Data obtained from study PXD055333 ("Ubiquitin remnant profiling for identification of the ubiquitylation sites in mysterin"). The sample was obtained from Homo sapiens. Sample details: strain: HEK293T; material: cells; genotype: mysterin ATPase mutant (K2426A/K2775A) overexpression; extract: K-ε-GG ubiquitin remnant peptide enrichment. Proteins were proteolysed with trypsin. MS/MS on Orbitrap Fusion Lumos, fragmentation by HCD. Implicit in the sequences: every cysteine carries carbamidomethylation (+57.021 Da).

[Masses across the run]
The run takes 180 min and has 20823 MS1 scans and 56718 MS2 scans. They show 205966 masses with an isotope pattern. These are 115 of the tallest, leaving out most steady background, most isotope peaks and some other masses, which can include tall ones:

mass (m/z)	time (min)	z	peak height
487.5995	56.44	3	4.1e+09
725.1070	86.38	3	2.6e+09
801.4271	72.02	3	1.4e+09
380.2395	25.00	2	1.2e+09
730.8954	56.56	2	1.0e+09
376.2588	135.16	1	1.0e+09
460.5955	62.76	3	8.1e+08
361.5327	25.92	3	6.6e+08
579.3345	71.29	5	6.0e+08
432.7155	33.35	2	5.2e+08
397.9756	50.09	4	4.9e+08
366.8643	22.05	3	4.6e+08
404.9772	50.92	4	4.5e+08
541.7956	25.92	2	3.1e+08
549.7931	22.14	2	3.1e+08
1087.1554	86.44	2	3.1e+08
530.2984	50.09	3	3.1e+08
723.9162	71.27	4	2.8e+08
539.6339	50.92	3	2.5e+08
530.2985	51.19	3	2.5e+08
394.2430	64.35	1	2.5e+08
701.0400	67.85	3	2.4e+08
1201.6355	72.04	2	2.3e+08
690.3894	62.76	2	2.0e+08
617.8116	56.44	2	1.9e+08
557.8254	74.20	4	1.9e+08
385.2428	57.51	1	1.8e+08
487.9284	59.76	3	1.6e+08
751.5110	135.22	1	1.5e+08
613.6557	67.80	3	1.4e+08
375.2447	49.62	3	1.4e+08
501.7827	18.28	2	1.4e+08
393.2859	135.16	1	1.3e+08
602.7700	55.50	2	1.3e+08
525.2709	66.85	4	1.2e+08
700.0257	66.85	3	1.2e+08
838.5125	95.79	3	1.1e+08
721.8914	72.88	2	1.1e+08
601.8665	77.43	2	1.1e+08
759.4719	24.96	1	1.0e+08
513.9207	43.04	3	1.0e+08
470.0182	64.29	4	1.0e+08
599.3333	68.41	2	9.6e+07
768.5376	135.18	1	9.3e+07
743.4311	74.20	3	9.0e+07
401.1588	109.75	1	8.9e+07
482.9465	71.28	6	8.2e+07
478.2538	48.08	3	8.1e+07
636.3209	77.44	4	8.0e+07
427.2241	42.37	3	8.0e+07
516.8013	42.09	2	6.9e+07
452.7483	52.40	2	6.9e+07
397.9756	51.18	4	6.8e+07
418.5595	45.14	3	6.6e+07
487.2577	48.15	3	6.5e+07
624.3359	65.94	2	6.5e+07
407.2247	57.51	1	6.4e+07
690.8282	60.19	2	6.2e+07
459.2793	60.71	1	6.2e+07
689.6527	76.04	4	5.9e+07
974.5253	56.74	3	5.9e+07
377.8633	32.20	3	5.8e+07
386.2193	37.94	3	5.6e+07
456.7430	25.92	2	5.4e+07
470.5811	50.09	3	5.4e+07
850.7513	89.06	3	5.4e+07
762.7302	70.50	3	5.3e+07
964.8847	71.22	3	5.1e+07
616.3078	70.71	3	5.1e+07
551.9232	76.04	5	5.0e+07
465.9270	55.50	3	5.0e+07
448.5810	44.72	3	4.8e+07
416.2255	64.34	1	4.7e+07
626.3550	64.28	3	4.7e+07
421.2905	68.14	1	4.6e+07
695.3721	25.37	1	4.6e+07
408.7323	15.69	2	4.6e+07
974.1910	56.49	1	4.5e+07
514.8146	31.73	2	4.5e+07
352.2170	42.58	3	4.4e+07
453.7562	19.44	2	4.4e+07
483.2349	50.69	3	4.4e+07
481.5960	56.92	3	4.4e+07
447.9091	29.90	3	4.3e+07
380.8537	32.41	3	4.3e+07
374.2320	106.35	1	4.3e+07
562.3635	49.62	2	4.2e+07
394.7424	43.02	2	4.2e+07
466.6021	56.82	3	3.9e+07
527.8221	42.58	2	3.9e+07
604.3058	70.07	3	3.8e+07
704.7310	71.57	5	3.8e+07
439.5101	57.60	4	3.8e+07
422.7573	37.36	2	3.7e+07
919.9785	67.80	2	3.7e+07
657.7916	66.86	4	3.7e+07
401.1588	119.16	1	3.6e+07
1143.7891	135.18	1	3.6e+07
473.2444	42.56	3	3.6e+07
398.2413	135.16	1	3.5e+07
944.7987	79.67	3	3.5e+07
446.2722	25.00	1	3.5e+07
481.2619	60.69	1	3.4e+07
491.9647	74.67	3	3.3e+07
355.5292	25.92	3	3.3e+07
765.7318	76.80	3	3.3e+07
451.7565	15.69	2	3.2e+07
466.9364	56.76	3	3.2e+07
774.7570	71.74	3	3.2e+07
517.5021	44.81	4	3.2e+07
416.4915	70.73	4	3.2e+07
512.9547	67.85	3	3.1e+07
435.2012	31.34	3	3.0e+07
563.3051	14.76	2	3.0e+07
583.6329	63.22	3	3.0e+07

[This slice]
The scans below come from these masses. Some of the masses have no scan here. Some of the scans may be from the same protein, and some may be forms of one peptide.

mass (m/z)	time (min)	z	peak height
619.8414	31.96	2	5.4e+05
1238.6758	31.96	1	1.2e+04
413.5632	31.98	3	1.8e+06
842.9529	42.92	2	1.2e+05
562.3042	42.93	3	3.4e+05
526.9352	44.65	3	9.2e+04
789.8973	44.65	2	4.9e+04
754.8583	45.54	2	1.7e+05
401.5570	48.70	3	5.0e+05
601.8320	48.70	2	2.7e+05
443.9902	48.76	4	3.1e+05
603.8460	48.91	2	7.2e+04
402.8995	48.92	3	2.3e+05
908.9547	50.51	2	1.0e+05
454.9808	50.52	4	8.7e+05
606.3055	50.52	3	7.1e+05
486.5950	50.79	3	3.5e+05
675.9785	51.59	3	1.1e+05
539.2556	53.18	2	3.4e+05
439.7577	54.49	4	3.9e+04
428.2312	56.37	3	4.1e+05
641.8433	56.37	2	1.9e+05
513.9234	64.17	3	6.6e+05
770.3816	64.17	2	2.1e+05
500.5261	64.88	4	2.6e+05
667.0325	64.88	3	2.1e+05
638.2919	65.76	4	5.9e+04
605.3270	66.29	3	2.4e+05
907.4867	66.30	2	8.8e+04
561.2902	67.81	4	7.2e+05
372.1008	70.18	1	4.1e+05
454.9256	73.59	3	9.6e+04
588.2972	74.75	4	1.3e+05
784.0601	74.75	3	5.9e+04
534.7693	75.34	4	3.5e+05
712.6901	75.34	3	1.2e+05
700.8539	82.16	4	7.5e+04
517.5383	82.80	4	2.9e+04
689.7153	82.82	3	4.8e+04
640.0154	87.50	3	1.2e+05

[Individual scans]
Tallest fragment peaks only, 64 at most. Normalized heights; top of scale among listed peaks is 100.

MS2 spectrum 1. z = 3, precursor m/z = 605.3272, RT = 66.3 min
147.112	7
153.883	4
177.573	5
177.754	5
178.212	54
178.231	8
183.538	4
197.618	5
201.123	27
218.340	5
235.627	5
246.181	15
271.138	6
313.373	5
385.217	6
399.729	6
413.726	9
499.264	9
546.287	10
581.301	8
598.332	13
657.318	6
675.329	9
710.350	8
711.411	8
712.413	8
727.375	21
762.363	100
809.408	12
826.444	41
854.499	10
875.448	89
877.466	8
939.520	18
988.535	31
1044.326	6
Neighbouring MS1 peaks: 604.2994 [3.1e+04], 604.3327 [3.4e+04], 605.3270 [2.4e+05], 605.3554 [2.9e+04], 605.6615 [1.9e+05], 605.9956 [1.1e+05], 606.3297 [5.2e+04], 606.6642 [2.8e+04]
Peptide candidates:
* DIK(gg)AANVLLSEQGDVK | 99%
Protein: Serine/threonine-protein kinase 26 (STK26, Q9P289) (or a close relative)
Explained peaks:
m/z 147.112: y(1)+
m/z 201.123: a(2)+
m/z 246.181: y(2)+
m/z 385.217: int K(gg)AA
m/z 413.726: b(7)++
m/z 499.264: int K(gg)AAN
m/z 546.287: y(5)+
m/z 657.318: y(6)-H2O+
m/z 675.329: y(6)+
m/z 710.350: b(6)-NH3+
m/z 727.375: b(6)+
m/z 762.363: y(7)+
m/z 809.408: b(7)-NH3+
m/z 826.444: b(7)+
m/z 875.448: y(8)+
m/z 939.520: b(8)+
m/z 988.535: y(9)+

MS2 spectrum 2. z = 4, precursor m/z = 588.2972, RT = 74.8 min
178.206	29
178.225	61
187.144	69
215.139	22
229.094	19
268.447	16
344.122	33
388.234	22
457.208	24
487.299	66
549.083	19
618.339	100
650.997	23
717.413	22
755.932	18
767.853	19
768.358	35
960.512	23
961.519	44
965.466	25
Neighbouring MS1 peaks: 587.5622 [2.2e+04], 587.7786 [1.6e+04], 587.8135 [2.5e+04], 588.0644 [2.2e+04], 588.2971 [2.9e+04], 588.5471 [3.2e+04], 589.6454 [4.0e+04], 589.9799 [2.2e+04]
Peptide candidates:
* FYQHK(gg)FPEVEDVVMVNVR | 90%
Protein: Eukaryotic translation initiation factor 2 subunit 1 (EIF2S1, P05198)
Explained peaks:
m/z 388.234: y(3)+
m/z 487.299: y(4)+
m/z 618.339: y(5)+
m/z 717.413: y(6)+
m/z 767.853: b(11)++
m/z 965.466: b(6)+

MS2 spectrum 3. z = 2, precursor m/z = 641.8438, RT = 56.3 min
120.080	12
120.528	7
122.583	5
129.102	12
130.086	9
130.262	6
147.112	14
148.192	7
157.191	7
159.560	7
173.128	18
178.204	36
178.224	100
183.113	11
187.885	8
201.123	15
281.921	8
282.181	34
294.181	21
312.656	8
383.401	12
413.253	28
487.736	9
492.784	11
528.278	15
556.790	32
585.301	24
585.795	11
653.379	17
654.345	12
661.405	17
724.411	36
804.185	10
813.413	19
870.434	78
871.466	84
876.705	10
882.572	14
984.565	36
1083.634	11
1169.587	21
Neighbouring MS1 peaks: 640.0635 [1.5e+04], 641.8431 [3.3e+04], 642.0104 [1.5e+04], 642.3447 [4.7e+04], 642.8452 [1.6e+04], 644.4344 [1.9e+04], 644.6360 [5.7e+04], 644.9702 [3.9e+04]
Peptide candidates:
* IGK(gg)GSFGEVFK | 99%
Protein: Serine/threonine-protein kinase 26 (STK26, Q9P289) (or a close relative)
Explained peaks:
m/z 120.080: F immonium
m/z 129.102: y(1)-H2O+
m/z 130.086: y(1)-NH3+
m/z 147.112: y(1)+
m/z 294.181: y(2)+
m/z 413.253: b(3)+
m/z 556.790: y(9)++
m/z 585.301: y(10)++
m/z 813.413: y(7)+
m/z 870.434: y(8)+
m/z 1169.587: y(10)+

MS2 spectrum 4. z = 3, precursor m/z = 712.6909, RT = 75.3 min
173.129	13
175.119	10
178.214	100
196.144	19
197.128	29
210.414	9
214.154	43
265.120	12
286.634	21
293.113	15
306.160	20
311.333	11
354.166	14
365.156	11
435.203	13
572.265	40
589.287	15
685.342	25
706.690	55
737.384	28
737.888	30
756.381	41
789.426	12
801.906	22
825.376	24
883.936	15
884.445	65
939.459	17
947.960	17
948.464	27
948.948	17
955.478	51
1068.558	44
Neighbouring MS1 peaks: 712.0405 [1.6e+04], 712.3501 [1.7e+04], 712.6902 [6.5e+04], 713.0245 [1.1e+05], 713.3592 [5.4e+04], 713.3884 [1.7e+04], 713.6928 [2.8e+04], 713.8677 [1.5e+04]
Peptide candidates:
* QIEYEYK(gg)LAQALHEMR | 99%
Protein: Lamin-B1 (LMNB1, P20700)
Explained peaks:
m/z 175.119: y(1)+
m/z 214.154: a(2)+
m/z 265.120: int EY-CO
m/z 286.634: y(4)++
m/z 293.113: int EY
m/z 306.160: y(2)+
m/z 354.166: b(3)-NH3+
m/z 435.203: y(3)+
m/z 572.265: y(4)+
m/z 685.342: y(5)+
m/z 706.690: prec-H2O+++
m/z 737.384: y(11)++
m/z 737.888: y(11)++ isotope
m/z 756.381: y(6)+
m/z 801.906: y(12)++
m/z 884.445: y(7)+
m/z 947.960: y(14)++
m/z 948.464: y(14)++ isotope
m/z 955.478: y(8)+
m/z 1068.558: y(9)+

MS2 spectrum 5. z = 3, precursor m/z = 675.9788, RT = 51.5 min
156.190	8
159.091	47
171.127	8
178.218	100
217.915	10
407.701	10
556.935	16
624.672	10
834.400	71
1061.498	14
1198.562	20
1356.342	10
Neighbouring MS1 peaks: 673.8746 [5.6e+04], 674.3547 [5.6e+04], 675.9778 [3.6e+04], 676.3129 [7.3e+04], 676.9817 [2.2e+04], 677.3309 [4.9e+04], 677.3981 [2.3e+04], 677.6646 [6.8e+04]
Peptide candidates:
* DGWPAMGIHGDK(gg)SQQER | 60%
* another sequence or form | 40%
Protein: Probable ATP-dependent RNA helicase DDX5 (DDX5, P17844), if the peptide is right
Explained peaks:
m/z 159.091: W immonium
m/z 834.400: y(14)++
m/z 1061.498: y(8)+
m/z 1198.562: y(9)+

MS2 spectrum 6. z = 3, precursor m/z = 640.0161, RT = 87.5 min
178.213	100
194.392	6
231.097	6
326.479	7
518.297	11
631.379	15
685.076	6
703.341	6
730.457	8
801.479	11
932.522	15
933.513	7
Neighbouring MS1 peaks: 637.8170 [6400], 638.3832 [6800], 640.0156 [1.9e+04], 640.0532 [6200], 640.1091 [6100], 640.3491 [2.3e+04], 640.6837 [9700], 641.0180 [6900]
Peptide candidates:
* TEGLSVLSQAMAVIK(gg)EK | 90%
Protein: Eukaryotic translation initiation factor 2 subunit 1 (EIF2S1, P05198)
Explained peaks:
m/z 231.097: b(2)+
m/z 518.297: y(3)+
m/z 631.379: y(4)+
m/z 730.457: y(5)+
m/z 801.479: y(6)+
m/z 932.522: y(7)+

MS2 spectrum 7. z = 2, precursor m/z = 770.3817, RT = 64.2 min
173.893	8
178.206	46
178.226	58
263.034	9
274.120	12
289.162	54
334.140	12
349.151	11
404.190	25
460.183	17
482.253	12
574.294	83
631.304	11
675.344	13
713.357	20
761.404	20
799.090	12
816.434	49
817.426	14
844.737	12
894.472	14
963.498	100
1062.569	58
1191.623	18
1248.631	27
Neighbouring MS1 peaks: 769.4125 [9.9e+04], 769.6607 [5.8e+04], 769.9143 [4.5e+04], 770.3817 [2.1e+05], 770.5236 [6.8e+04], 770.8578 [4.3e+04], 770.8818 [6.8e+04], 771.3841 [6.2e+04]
Peptide candidates:
* GSFGEVFK(gg)GIDNR | 99%
Protein: Serine/threonine-protein kinase 26 (STK26, Q9P289) (or a close relative)
Explained peaks:
m/z 274.120: b(3)-H2O+
m/z 289.162: y(2)+
m/z 334.140: int FGE
m/z 349.151: b(4)+
m/z 404.190: y(3)+
m/z 460.183: b(5)-H2O+
m/z 482.253: y(7)++
m/z 574.294: y(5)+
m/z 816.434: y(6)+
m/z 963.498: y(7)+
m/z 1062.569: y(8)+
m/z 1191.623: y(9)+
m/z 1248.631: y(10)+

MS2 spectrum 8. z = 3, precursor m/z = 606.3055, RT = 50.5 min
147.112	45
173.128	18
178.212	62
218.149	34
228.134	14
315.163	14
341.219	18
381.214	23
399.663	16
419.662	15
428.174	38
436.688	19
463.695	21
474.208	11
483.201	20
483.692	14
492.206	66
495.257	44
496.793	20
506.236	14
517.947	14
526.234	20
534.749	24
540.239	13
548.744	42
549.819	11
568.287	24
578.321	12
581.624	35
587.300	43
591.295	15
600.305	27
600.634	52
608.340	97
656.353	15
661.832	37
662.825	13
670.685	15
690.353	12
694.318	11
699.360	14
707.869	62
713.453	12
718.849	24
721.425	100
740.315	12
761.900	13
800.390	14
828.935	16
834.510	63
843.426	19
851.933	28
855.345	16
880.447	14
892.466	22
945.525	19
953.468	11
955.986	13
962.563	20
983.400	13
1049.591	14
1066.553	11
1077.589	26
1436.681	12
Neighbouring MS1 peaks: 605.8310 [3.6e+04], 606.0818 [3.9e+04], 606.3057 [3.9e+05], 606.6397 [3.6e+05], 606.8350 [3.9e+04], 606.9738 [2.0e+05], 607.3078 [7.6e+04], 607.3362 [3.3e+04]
Peptide candidates:
* CK(gg)AEHDQLLLNYAK | 99%
Protein: Lamin-B1 (LMNB1, P20700)
Explained peaks:
m/z 147.112: y(1)+
m/z 218.149: y(2)+
m/z 228.134: int LN
m/z 341.219: int LLN
m/z 381.214: y(3)+
m/z 419.662: b(6)-NH3++
m/z 428.174: b(6)++
m/z 474.208: b(3)+
m/z 483.201: b(7)-H2O++
m/z 483.692: b(7)-NH3++
m/z 492.206: b(7)++
m/z 495.257: y(4)+
m/z 540.239: b(8)-NH3++
m/z 548.744: b(8)++
m/z 600.305: prec-H2O+++
m/z 600.634: prec-NH3+++
m/z 608.340: y(5)+
m/z 661.832: b(10)++
m/z 699.360: y(12)-NH3++
m/z 707.869: y(12)++
m/z 718.849: b(11)++
m/z 721.425: y(6)+
m/z 740.315: b(5)+
m/z 800.390: b(12)++
m/z 828.935: y(13)++
m/z 834.510: y(7)+
m/z 855.345: b(6)+
m/z 945.525: y(8)-NH3+
m/z 962.563: y(8)+
m/z 983.400: b(7)+
m/z 1077.589: y(9)+
m/z 1436.681: b(11)+

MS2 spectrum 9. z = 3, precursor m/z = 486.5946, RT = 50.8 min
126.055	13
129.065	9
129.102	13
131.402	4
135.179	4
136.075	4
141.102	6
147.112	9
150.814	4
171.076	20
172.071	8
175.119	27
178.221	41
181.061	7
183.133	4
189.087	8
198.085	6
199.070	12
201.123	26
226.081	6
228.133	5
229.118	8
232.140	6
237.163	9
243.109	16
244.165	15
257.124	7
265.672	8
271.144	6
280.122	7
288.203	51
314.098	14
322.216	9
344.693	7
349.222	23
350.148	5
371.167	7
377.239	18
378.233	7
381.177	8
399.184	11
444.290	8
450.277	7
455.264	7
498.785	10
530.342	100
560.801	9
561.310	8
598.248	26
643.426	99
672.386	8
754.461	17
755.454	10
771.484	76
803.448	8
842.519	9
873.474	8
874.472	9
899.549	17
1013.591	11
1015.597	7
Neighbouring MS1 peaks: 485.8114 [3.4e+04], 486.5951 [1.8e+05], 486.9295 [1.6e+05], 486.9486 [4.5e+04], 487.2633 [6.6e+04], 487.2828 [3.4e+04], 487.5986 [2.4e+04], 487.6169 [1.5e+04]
Peptide candidates:
* ESDLNGAQIK(gg)LR | 99%
Protein: Lamin-B1 (LMNB1, P20700)
Explained peaks:
m/z 129.065: int GA
m/z 172.071: int NG
m/z 175.119: y(1)+
m/z 189.087: a(2)+
m/z 199.070: b(2)-H2O+
m/z 201.123: int DL-CO
m/z 228.133: int LN
m/z 229.118: int DL
m/z 243.109: int NGA
m/z 257.124: int GAQ
m/z 265.672: y(3)++
m/z 288.203: y(2)+
m/z 314.098: b(3)-H2O+
m/z 322.216: y(4)++
m/z 371.167: int NGAQ
m/z 450.277: y(7)++
m/z 498.785: y(8)-NH3++
m/z 530.342: y(3)+
m/z 598.248: b(6)-H2O+
m/z 643.426: y(4)+
m/z 754.461: y(5)-NH3+
m/z 771.484: y(5)+
m/z 842.519: y(6)+
m/z 899.549: y(7)+
m/z 1013.591: y(8)+

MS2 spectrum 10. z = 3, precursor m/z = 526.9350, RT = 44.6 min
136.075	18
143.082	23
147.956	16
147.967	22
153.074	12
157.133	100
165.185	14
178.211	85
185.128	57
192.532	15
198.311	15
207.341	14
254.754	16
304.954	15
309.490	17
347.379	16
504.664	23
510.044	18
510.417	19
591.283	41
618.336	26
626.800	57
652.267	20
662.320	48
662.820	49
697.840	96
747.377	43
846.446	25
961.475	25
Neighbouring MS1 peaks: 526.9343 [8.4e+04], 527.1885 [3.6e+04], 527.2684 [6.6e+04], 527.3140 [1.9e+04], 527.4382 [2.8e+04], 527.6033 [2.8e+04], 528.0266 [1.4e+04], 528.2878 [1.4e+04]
Peptide candidates:
* ALAAAGYDVEKNNSR | 99%
Protein: Histone H1.4 (H1-4, P10412) (or a close relative)
Explained peaks:
m/z 136.075: Y immonium
m/z 143.082: int AA
m/z 157.133: a(2)+
m/z 185.128: b(2)+
m/z 591.283: y(10)++
m/z 626.800: y(11)++
m/z 662.320: y(12)++
m/z 662.820: y(12)++ isotope
m/z 697.840: y(13)++
m/z 747.377: y(6)+
m/z 846.446: y(7)+
m/z 961.475: b(10)+

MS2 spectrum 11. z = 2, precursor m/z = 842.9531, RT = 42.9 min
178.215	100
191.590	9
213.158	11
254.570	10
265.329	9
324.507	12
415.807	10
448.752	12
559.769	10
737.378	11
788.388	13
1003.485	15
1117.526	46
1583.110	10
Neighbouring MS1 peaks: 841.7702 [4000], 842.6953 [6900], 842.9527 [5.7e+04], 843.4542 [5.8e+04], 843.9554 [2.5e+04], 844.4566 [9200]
Peptide candidates:
* VILK(gg)NSQGEEVAQR | 90%
Protein: Lamin-B1 (LMNB1, P20700)
Explained peaks:
m/z 213.158: b(2)+
m/z 788.388: y(7)+
m/z 1003.485: y(9)+
m/z 1117.526: y(10)+

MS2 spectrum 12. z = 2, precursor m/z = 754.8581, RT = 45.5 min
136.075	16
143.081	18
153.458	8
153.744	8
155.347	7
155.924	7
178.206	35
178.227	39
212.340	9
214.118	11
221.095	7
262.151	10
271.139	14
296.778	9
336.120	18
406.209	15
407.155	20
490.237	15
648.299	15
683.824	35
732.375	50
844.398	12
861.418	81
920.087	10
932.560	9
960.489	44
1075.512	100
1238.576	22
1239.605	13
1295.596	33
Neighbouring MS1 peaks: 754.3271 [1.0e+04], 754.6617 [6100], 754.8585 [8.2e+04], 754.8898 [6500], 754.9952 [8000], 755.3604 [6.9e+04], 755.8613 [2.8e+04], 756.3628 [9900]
Peptide candidates:
* AAAGYDVEK(gg)NNSR | 99%
Protein: Histone H1.4 (H1-4, P10412) (or a close relative)
Explained peaks:
m/z 136.075: Y immonium
m/z 143.081: b(2)+
m/z 214.118: b(3)+
m/z 262.151: y(2)+
m/z 271.139: b(4)+
m/z 336.120: int GYD
m/z 407.155: int AGYD
m/z 490.237: y(4)+
m/z 648.299: b(7)+
m/z 683.824: y(11)++
m/z 732.375: y(5)+
m/z 844.398: y(6)-NH3+
m/z 861.418: y(6)+
m/z 960.489: y(7)+
m/z 1075.512: y(8)+
m/z 1238.576: y(9)+
m/z 1295.596: y(10)+

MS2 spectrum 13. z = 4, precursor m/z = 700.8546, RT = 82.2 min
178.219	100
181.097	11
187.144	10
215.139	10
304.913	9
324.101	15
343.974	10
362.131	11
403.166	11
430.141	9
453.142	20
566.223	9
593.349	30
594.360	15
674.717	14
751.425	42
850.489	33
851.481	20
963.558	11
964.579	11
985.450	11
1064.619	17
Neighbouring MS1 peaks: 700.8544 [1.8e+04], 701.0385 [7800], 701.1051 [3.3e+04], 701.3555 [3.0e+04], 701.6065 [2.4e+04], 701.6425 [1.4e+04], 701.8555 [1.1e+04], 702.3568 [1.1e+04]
Peptide candidates:
* YCELPVECK(gg)ICGLTLVSAPHLAR | 90%
Protein: General transcription factor IIH subunit 2-like protein (GTF2H2C, Q6P1K8) (or a close relative)
Explained peaks:
m/z 187.144: int LT-CO
m/z 215.139: int LT
m/z 324.101: b(2)+
m/z 403.166: int CEL
m/z 453.142: b(3)+
m/z 566.223: b(4)+
m/z 593.349: y(5)+
m/z 751.425: y(7)+
m/z 850.489: y(8)+
m/z 963.558: y(9)+
m/z 1064.619: y(10)+

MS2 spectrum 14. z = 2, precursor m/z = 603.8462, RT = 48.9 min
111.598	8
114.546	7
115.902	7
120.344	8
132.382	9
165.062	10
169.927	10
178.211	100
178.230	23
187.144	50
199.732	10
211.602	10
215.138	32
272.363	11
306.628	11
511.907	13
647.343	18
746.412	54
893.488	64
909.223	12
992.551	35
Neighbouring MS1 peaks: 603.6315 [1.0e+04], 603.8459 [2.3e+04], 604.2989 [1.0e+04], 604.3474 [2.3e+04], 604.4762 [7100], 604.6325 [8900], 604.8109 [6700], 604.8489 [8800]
Peptide candidates:
* TIVFVETK(gg)R | 99%
Protein: Probable ATP-dependent RNA helicase DDX5 (DDX5, P17844)
Explained peaks:
m/z 187.144: a(2)+
m/z 215.138: b(2)+
m/z 647.343: y(4)+
m/z 746.412: y(5)+
m/z 893.488: y(6)+
m/z 992.551: y(7)+

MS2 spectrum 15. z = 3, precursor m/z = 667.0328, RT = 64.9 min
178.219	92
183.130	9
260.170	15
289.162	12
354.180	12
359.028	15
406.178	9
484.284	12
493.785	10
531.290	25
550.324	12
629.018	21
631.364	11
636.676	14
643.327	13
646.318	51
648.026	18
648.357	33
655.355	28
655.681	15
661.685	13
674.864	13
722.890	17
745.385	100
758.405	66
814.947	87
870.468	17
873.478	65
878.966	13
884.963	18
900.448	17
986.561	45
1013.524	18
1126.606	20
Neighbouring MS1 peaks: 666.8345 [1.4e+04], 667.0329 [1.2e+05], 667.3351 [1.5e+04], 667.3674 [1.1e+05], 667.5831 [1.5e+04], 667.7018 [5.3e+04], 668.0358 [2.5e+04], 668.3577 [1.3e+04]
Peptide candidates:
* K(gg)QLADETLLKVDLENR | 99%
Protein: Lamin-B1 (LMNB1, P20700)
Explained peaks:
m/z 289.162: y(2)+
m/z 354.180: b(2)-NH3+
m/z 484.284: b(3)+
m/z 493.785: y(8)++
m/z 531.290: y(4)+
m/z 550.324: y(9)++
m/z 646.318: y(5)+
m/z 722.890: y(12)++
m/z 745.385: y(6)+
m/z 758.405: y(13)++
m/z 814.947: y(14)++
m/z 870.468: y(15)-NH3++
m/z 873.478: y(7)+
m/z 878.966: y(15)++
m/z 900.448: b(7)+
m/z 986.561: y(8)+
m/z 1013.524: b(8)+
m/z 1126.606: b(9)+

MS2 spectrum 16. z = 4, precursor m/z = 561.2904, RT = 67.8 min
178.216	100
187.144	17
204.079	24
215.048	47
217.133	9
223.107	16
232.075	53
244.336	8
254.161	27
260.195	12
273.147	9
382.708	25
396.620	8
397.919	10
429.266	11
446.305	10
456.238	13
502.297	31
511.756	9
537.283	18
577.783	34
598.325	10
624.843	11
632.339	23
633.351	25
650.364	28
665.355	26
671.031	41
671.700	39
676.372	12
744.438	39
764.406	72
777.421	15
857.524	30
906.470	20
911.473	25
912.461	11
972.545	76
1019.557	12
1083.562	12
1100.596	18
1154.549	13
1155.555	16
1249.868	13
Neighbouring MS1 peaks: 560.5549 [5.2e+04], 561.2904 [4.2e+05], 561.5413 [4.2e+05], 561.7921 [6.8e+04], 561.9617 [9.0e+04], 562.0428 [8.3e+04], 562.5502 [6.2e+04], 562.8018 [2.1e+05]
Peptide candidates:
* ACPRPEGLNFQDLK(gg)NQLK | 90%
Protein: Replication protein A 32 kDa subunit (RPA2, P15927)
Explained peaks:
m/z 204.079: a(2)+
m/z 232.075: b(2)+
m/z 260.195: y(2)+
m/z 429.266: y(6)++
m/z 502.297: y(4)+
m/z 650.364: int PRPEGL
m/z 671.031: y(16)+++
m/z 744.438: y(5)+
m/z 857.524: y(6)+
m/z 972.545: y(7)+
m/z 1083.562: y(8)-NH3+
m/z 1100.596: y(8)+

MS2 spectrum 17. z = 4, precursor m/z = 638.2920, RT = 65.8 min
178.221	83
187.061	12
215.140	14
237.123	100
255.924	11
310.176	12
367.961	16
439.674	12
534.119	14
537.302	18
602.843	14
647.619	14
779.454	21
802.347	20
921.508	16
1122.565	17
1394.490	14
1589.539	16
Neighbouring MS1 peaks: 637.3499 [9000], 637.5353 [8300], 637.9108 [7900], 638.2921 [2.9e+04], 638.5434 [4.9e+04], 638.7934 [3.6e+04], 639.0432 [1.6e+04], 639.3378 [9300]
Peptide candidates:
* TYDATTHFETTCDDIK(gg)NIYK | 60%
* another sequence or form | 40%
Protein: Rab GDP dissociation inhibitor beta (GDI2, P50395), if the peptide is right
Explained peaks:
m/z 237.123: a(2)+
m/z 310.176: y(2)+
m/z 537.302: y(4)+
m/z 779.454: y(5)+
m/z 1122.565: y(8)+

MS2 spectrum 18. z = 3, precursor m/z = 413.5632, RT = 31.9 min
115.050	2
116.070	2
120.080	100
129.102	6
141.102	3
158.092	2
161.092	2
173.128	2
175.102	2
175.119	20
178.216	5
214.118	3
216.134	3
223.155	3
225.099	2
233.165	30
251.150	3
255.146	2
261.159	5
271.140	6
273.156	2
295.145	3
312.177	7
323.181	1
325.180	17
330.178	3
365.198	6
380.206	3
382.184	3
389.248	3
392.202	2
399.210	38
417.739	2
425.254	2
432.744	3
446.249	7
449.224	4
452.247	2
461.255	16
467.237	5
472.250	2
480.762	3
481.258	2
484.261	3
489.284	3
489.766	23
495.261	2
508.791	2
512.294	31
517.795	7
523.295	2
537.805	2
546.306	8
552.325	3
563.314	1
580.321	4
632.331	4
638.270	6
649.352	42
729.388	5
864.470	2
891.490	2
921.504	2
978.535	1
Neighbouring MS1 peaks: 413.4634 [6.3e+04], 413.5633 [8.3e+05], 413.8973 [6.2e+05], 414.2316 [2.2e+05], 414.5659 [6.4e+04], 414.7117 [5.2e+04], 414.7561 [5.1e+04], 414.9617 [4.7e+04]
Peptide candidates:
* FLSK(gg)HISHR | 99%
Protein: Lysophospholipase D GDPD1 (GDPD1, Q8N9F7)
Explained peaks:
m/z 120.080: F immonium
m/z 158.092: y(1)-NH3+
m/z 175.119: y(1)+
m/z 223.155: int HI-CO
m/z 225.099: int SH
m/z 233.165: a(2)+
m/z 251.150: int HI
m/z 261.159: b(2)+
m/z 312.177: y(2)+
m/z 325.180: y(5)++
m/z 330.178: b(3)-H2O+
m/z 380.206: int K(gg)H
m/z 382.184: y(3)-NH3+
m/z 399.210: y(3)+
m/z 446.249: y(6)++
m/z 449.224: int SK(gg)H-H2O
m/z 467.237: int SK(gg)H
m/z 480.762: y(7)-H2O++
m/z 489.766: y(7)++
m/z 512.294: y(4)+
m/z 546.306: y(8)++
m/z 580.321: int LSK(gg)H
m/z 632.331: y(5)-NH3+
m/z 649.352: y(5)+
m/z 891.490: y(6)+

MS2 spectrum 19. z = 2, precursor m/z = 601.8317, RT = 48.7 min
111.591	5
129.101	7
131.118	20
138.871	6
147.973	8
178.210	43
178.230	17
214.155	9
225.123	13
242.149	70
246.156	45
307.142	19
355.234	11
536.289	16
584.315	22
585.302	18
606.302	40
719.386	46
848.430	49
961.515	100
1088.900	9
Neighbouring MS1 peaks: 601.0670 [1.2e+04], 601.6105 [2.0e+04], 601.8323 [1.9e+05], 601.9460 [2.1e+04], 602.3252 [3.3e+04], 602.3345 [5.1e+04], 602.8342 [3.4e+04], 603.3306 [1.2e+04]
Peptide candidates:
* LQIELGK(gg)CK | 99%
Protein: Lamin-B1 (LMNB1, P20700)
Explained peaks:
m/z 129.101: y(1)-H2O+
m/z 214.155: a(2)+
m/z 225.123: b(2)-NH3+
m/z 242.149: b(2)+
m/z 307.142: y(2)+
m/z 355.234: b(3)+
m/z 536.289: y(8)-H2O++
m/z 606.302: y(4)+
m/z 719.386: y(5)+
m/z 848.430: y(6)+
m/z 961.515: y(7)+

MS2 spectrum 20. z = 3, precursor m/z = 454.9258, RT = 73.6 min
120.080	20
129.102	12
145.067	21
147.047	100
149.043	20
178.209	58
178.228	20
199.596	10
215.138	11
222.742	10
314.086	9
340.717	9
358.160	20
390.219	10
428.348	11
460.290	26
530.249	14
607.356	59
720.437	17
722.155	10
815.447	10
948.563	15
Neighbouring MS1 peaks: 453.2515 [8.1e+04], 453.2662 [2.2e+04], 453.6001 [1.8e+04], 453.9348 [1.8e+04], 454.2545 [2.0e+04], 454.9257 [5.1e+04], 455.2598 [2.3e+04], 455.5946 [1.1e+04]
Peptide candidates:
* ATIEDILFK(gg)AK | 95%
Protein: General transcription factor IIH subunit 2-like protein (GTF2H2C, Q6P1K8) (or a close relative)
Explained peaks:
m/z 120.080: F immonium
m/z 129.102: y(1)-H2O+
m/z 358.160: int IED
m/z 460.290: y(3)+
m/z 530.249: b(5)+
m/z 607.356: y(4)+
m/z 720.437: y(5)+
m/z 948.563: y(7)+

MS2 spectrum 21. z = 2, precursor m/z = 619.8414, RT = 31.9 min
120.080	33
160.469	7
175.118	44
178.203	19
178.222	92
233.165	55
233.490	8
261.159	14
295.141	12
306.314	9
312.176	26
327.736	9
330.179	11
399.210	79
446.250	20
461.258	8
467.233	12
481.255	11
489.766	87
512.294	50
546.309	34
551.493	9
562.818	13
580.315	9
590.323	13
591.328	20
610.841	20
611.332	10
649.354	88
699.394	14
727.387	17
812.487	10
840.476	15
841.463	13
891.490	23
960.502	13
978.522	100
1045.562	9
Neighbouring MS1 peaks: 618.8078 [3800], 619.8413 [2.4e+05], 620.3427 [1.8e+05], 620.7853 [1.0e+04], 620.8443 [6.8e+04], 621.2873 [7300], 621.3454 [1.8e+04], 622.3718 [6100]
The same neutral mass as scan 18, at another charge and at about the same time. Shared peaks include that scan's y(2)+, y(3)+, y(4)+, y(5)+, y(6)+, y(6)++, y(7)++ and y(8)++.
Peptide candidates:
* FLSK(gg)HISHR | 99%
Protein: Lysophospholipase D GDPD1 (GDPD1, Q8N9F7)
Explained peaks:
m/z 120.080: F immonium
m/z 175.118: y(1)+
m/z 233.165: a(2)+
m/z 261.159: b(2)+
m/z 312.176: y(2)+
m/z 330.179: b(3)-H2O+
m/z 399.210: y(3)+
m/z 446.250: y(6)++
m/z 467.233: int SK(gg)H
m/z 481.255: y(7)-NH3++
m/z 489.766: y(7)++
m/z 512.294: y(4)+
m/z 546.309: y(8)++
m/z 590.323: b(4)+
m/z 610.841: prec-H2O++
m/z 611.332: prec-NH3++
m/z 649.354: y(5)+
m/z 699.394: a(5)+
m/z 727.387: b(5)+
m/z 840.476: b(6)+
m/z 891.490: y(6)+
m/z 960.502: y(7)-H2O+
m/z 978.522: y(7)+

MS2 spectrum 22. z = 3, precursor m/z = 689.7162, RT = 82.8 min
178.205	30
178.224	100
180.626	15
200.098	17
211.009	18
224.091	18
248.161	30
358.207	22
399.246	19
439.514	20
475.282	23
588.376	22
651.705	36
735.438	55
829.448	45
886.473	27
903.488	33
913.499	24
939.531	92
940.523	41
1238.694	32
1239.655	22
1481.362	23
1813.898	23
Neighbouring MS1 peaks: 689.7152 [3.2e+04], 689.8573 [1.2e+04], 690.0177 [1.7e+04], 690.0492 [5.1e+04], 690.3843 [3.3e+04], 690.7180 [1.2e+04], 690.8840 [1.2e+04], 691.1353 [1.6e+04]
Peptide candidates:
* KLIDEMVGK(gg)GFFLVQTK | 90%
Protein: Protein XRP2 (RP2, O75695)
Explained peaks:
m/z 248.161: y(2)+
m/z 358.207: y(3)-H2O+
m/z 475.282: y(4)+
m/z 588.376: y(5)+
m/z 735.438: y(6)+
m/z 829.448: b(7)+
m/z 886.473: b(8)+
m/z 939.531: y(8)+
m/z 1238.694: y(10)+

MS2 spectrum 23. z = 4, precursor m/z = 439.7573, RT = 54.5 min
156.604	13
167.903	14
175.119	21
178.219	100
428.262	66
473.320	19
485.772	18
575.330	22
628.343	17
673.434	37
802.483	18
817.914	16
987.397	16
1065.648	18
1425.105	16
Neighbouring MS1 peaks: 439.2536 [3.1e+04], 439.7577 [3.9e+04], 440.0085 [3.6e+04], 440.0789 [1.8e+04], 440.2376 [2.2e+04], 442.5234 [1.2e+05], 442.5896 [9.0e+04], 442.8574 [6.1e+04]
Peptide candidates:
* NKIENK(gg)IESIGLKR | 45%
* NK(gg)IENKIESIGLKR | 40%
The doubt is over which residue is modified.
Protein: PRA1 family protein 2 (PRAF2, O60831)
Explained peaks (best match):
m/z 175.119: y(1)+
m/z 473.320: y(4)+
m/z 673.434: y(6)+
m/z 802.483: y(7)+

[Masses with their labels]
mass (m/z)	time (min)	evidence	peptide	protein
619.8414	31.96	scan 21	FLSK(gg)HISHR	GDPD1
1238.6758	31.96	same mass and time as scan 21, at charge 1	FLSK(gg)HISHR	GDPD1
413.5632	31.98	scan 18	FLSK(gg)HISHR	GDPD1
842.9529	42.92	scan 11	VILK(gg)NSQGEEVAQR	LMNB1
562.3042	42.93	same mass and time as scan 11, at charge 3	VILK(gg)NSQGEEVAQR	LMNB1
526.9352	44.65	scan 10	ALAAAGYDVEKNNSR	H1-4 (or a close relative)
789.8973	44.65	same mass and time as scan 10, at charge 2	ALAAAGYDVEKNNSR	H1-4 (or a close relative)
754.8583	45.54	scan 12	AAAGYDVEK(gg)NNSR	H1-4 (or a close relative)
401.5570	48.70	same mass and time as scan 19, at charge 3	LQIELGK(gg)CK	LMNB1
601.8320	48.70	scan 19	LQIELGK(gg)CK	LMNB1
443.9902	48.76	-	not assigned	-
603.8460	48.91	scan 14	TIVFVETK(gg)R	DDX5
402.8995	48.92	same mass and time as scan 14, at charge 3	TIVFVETK(gg)R	DDX5
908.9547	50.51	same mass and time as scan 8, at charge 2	CK(gg)AEHDQLLLNYAK	LMNB1
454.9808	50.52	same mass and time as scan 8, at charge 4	CK(gg)AEHDQLLLNYAK	LMNB1
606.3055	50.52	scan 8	CK(gg)AEHDQLLLNYAK	LMNB1
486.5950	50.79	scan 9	ESDLNGAQIK(gg)LR	LMNB1
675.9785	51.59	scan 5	DGWPAMGIHGDK(gg)SQQER (uncertain)	DDX5, if the peptide is right
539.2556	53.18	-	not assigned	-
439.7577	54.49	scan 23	NKIENK(gg)IESIGLKR (site uncertain)	PRAF2
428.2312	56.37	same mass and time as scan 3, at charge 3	IGK(gg)GSFGEVFK	STK26 (or a close relative)
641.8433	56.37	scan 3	IGK(gg)GSFGEVFK	STK26 (or a close relative)
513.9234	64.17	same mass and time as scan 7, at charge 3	GSFGEVFK(gg)GIDNR	STK26 (or a close relative)
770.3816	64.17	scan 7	GSFGEVFK(gg)GIDNR	STK26 (or a close relative)
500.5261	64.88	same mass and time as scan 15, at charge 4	K(gg)QLADETLLKVDLENR	LMNB1
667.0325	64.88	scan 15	K(gg)QLADETLLKVDLENR	LMNB1
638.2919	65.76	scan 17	TYDATTHFETTCDDIK(gg)NIYK (uncertain)	GDI2, if the peptide is right
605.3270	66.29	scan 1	DIK(gg)AANVLLSEQGDVK	STK26 (or a close relative)
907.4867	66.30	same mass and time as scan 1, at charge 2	DIK(gg)AANVLLSEQGDVK	STK26 (or a close relative)
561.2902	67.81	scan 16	ACPRPEGLNFQDLK(gg)NQLK	RPA2
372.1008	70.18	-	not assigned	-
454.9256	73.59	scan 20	ATIEDILFK(gg)AK	GTF2H2C (or a close relative)
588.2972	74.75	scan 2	FYQHK(gg)FPEVEDVVMVNVR	EIF2S1
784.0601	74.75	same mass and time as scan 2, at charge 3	FYQHK(gg)FPEVEDVVMVNVR	EIF2S1
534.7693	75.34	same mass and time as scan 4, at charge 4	QIEYEYK(gg)LAQALHEMR	LMNB1
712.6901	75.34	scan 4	QIEYEYK(gg)LAQALHEMR	LMNB1
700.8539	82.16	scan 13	YCELPVECK(gg)ICGLTLVSAPHLAR	GTF2H2C (or a close relative)
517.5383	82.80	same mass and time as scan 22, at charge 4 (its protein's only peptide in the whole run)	KLIDEMVGK(gg)GFFLVQTK	RP2 (rests on one peptide)
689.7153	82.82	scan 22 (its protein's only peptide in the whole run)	KLIDEMVGK(gg)GFFLVQTK	RP2 (rests on one peptide)
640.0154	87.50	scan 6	TEGLSVLSQAMAVIK(gg)EK	EIF2S1

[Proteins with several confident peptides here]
- Scans 1, 3 and 7: 3 peptides of Serine/threonine-protein kinase 26 (STK26, Q9P289). These scans cover residues 30-45 and 144-159 of its 416 residues. Each could also come from a close relative.
- Scans 2 and 6: 2 peptides of Eukaryotic translation initiation factor 2 subunit 1 (EIF2S1, P05198). These scans cover residues 8-25 and 245-261 of its 315 residues.
- Scans 4, 8, 9, 11, 15 and 19: 6 peptides of Lamin-B1 (LMNB1, P20700). These scans cover residues 103-123, 125-136, 182-197, 235-250 and 529-542 of its 586 residues.
- Scans 10 and 12: 2 peptides of Histone H1.4 (H1-4, P10412). These scans cover residues 65-79 of its 219 residues. Each could also come from a close relative.
- Scans 13 and 20: 2 peptides of General transcription factor IIH subunit 2-like protein (GTF2H2C, Q6P1K8). These scans cover residues 32-42 and 298-320 of its 395 residues. Each could also come from a close relative.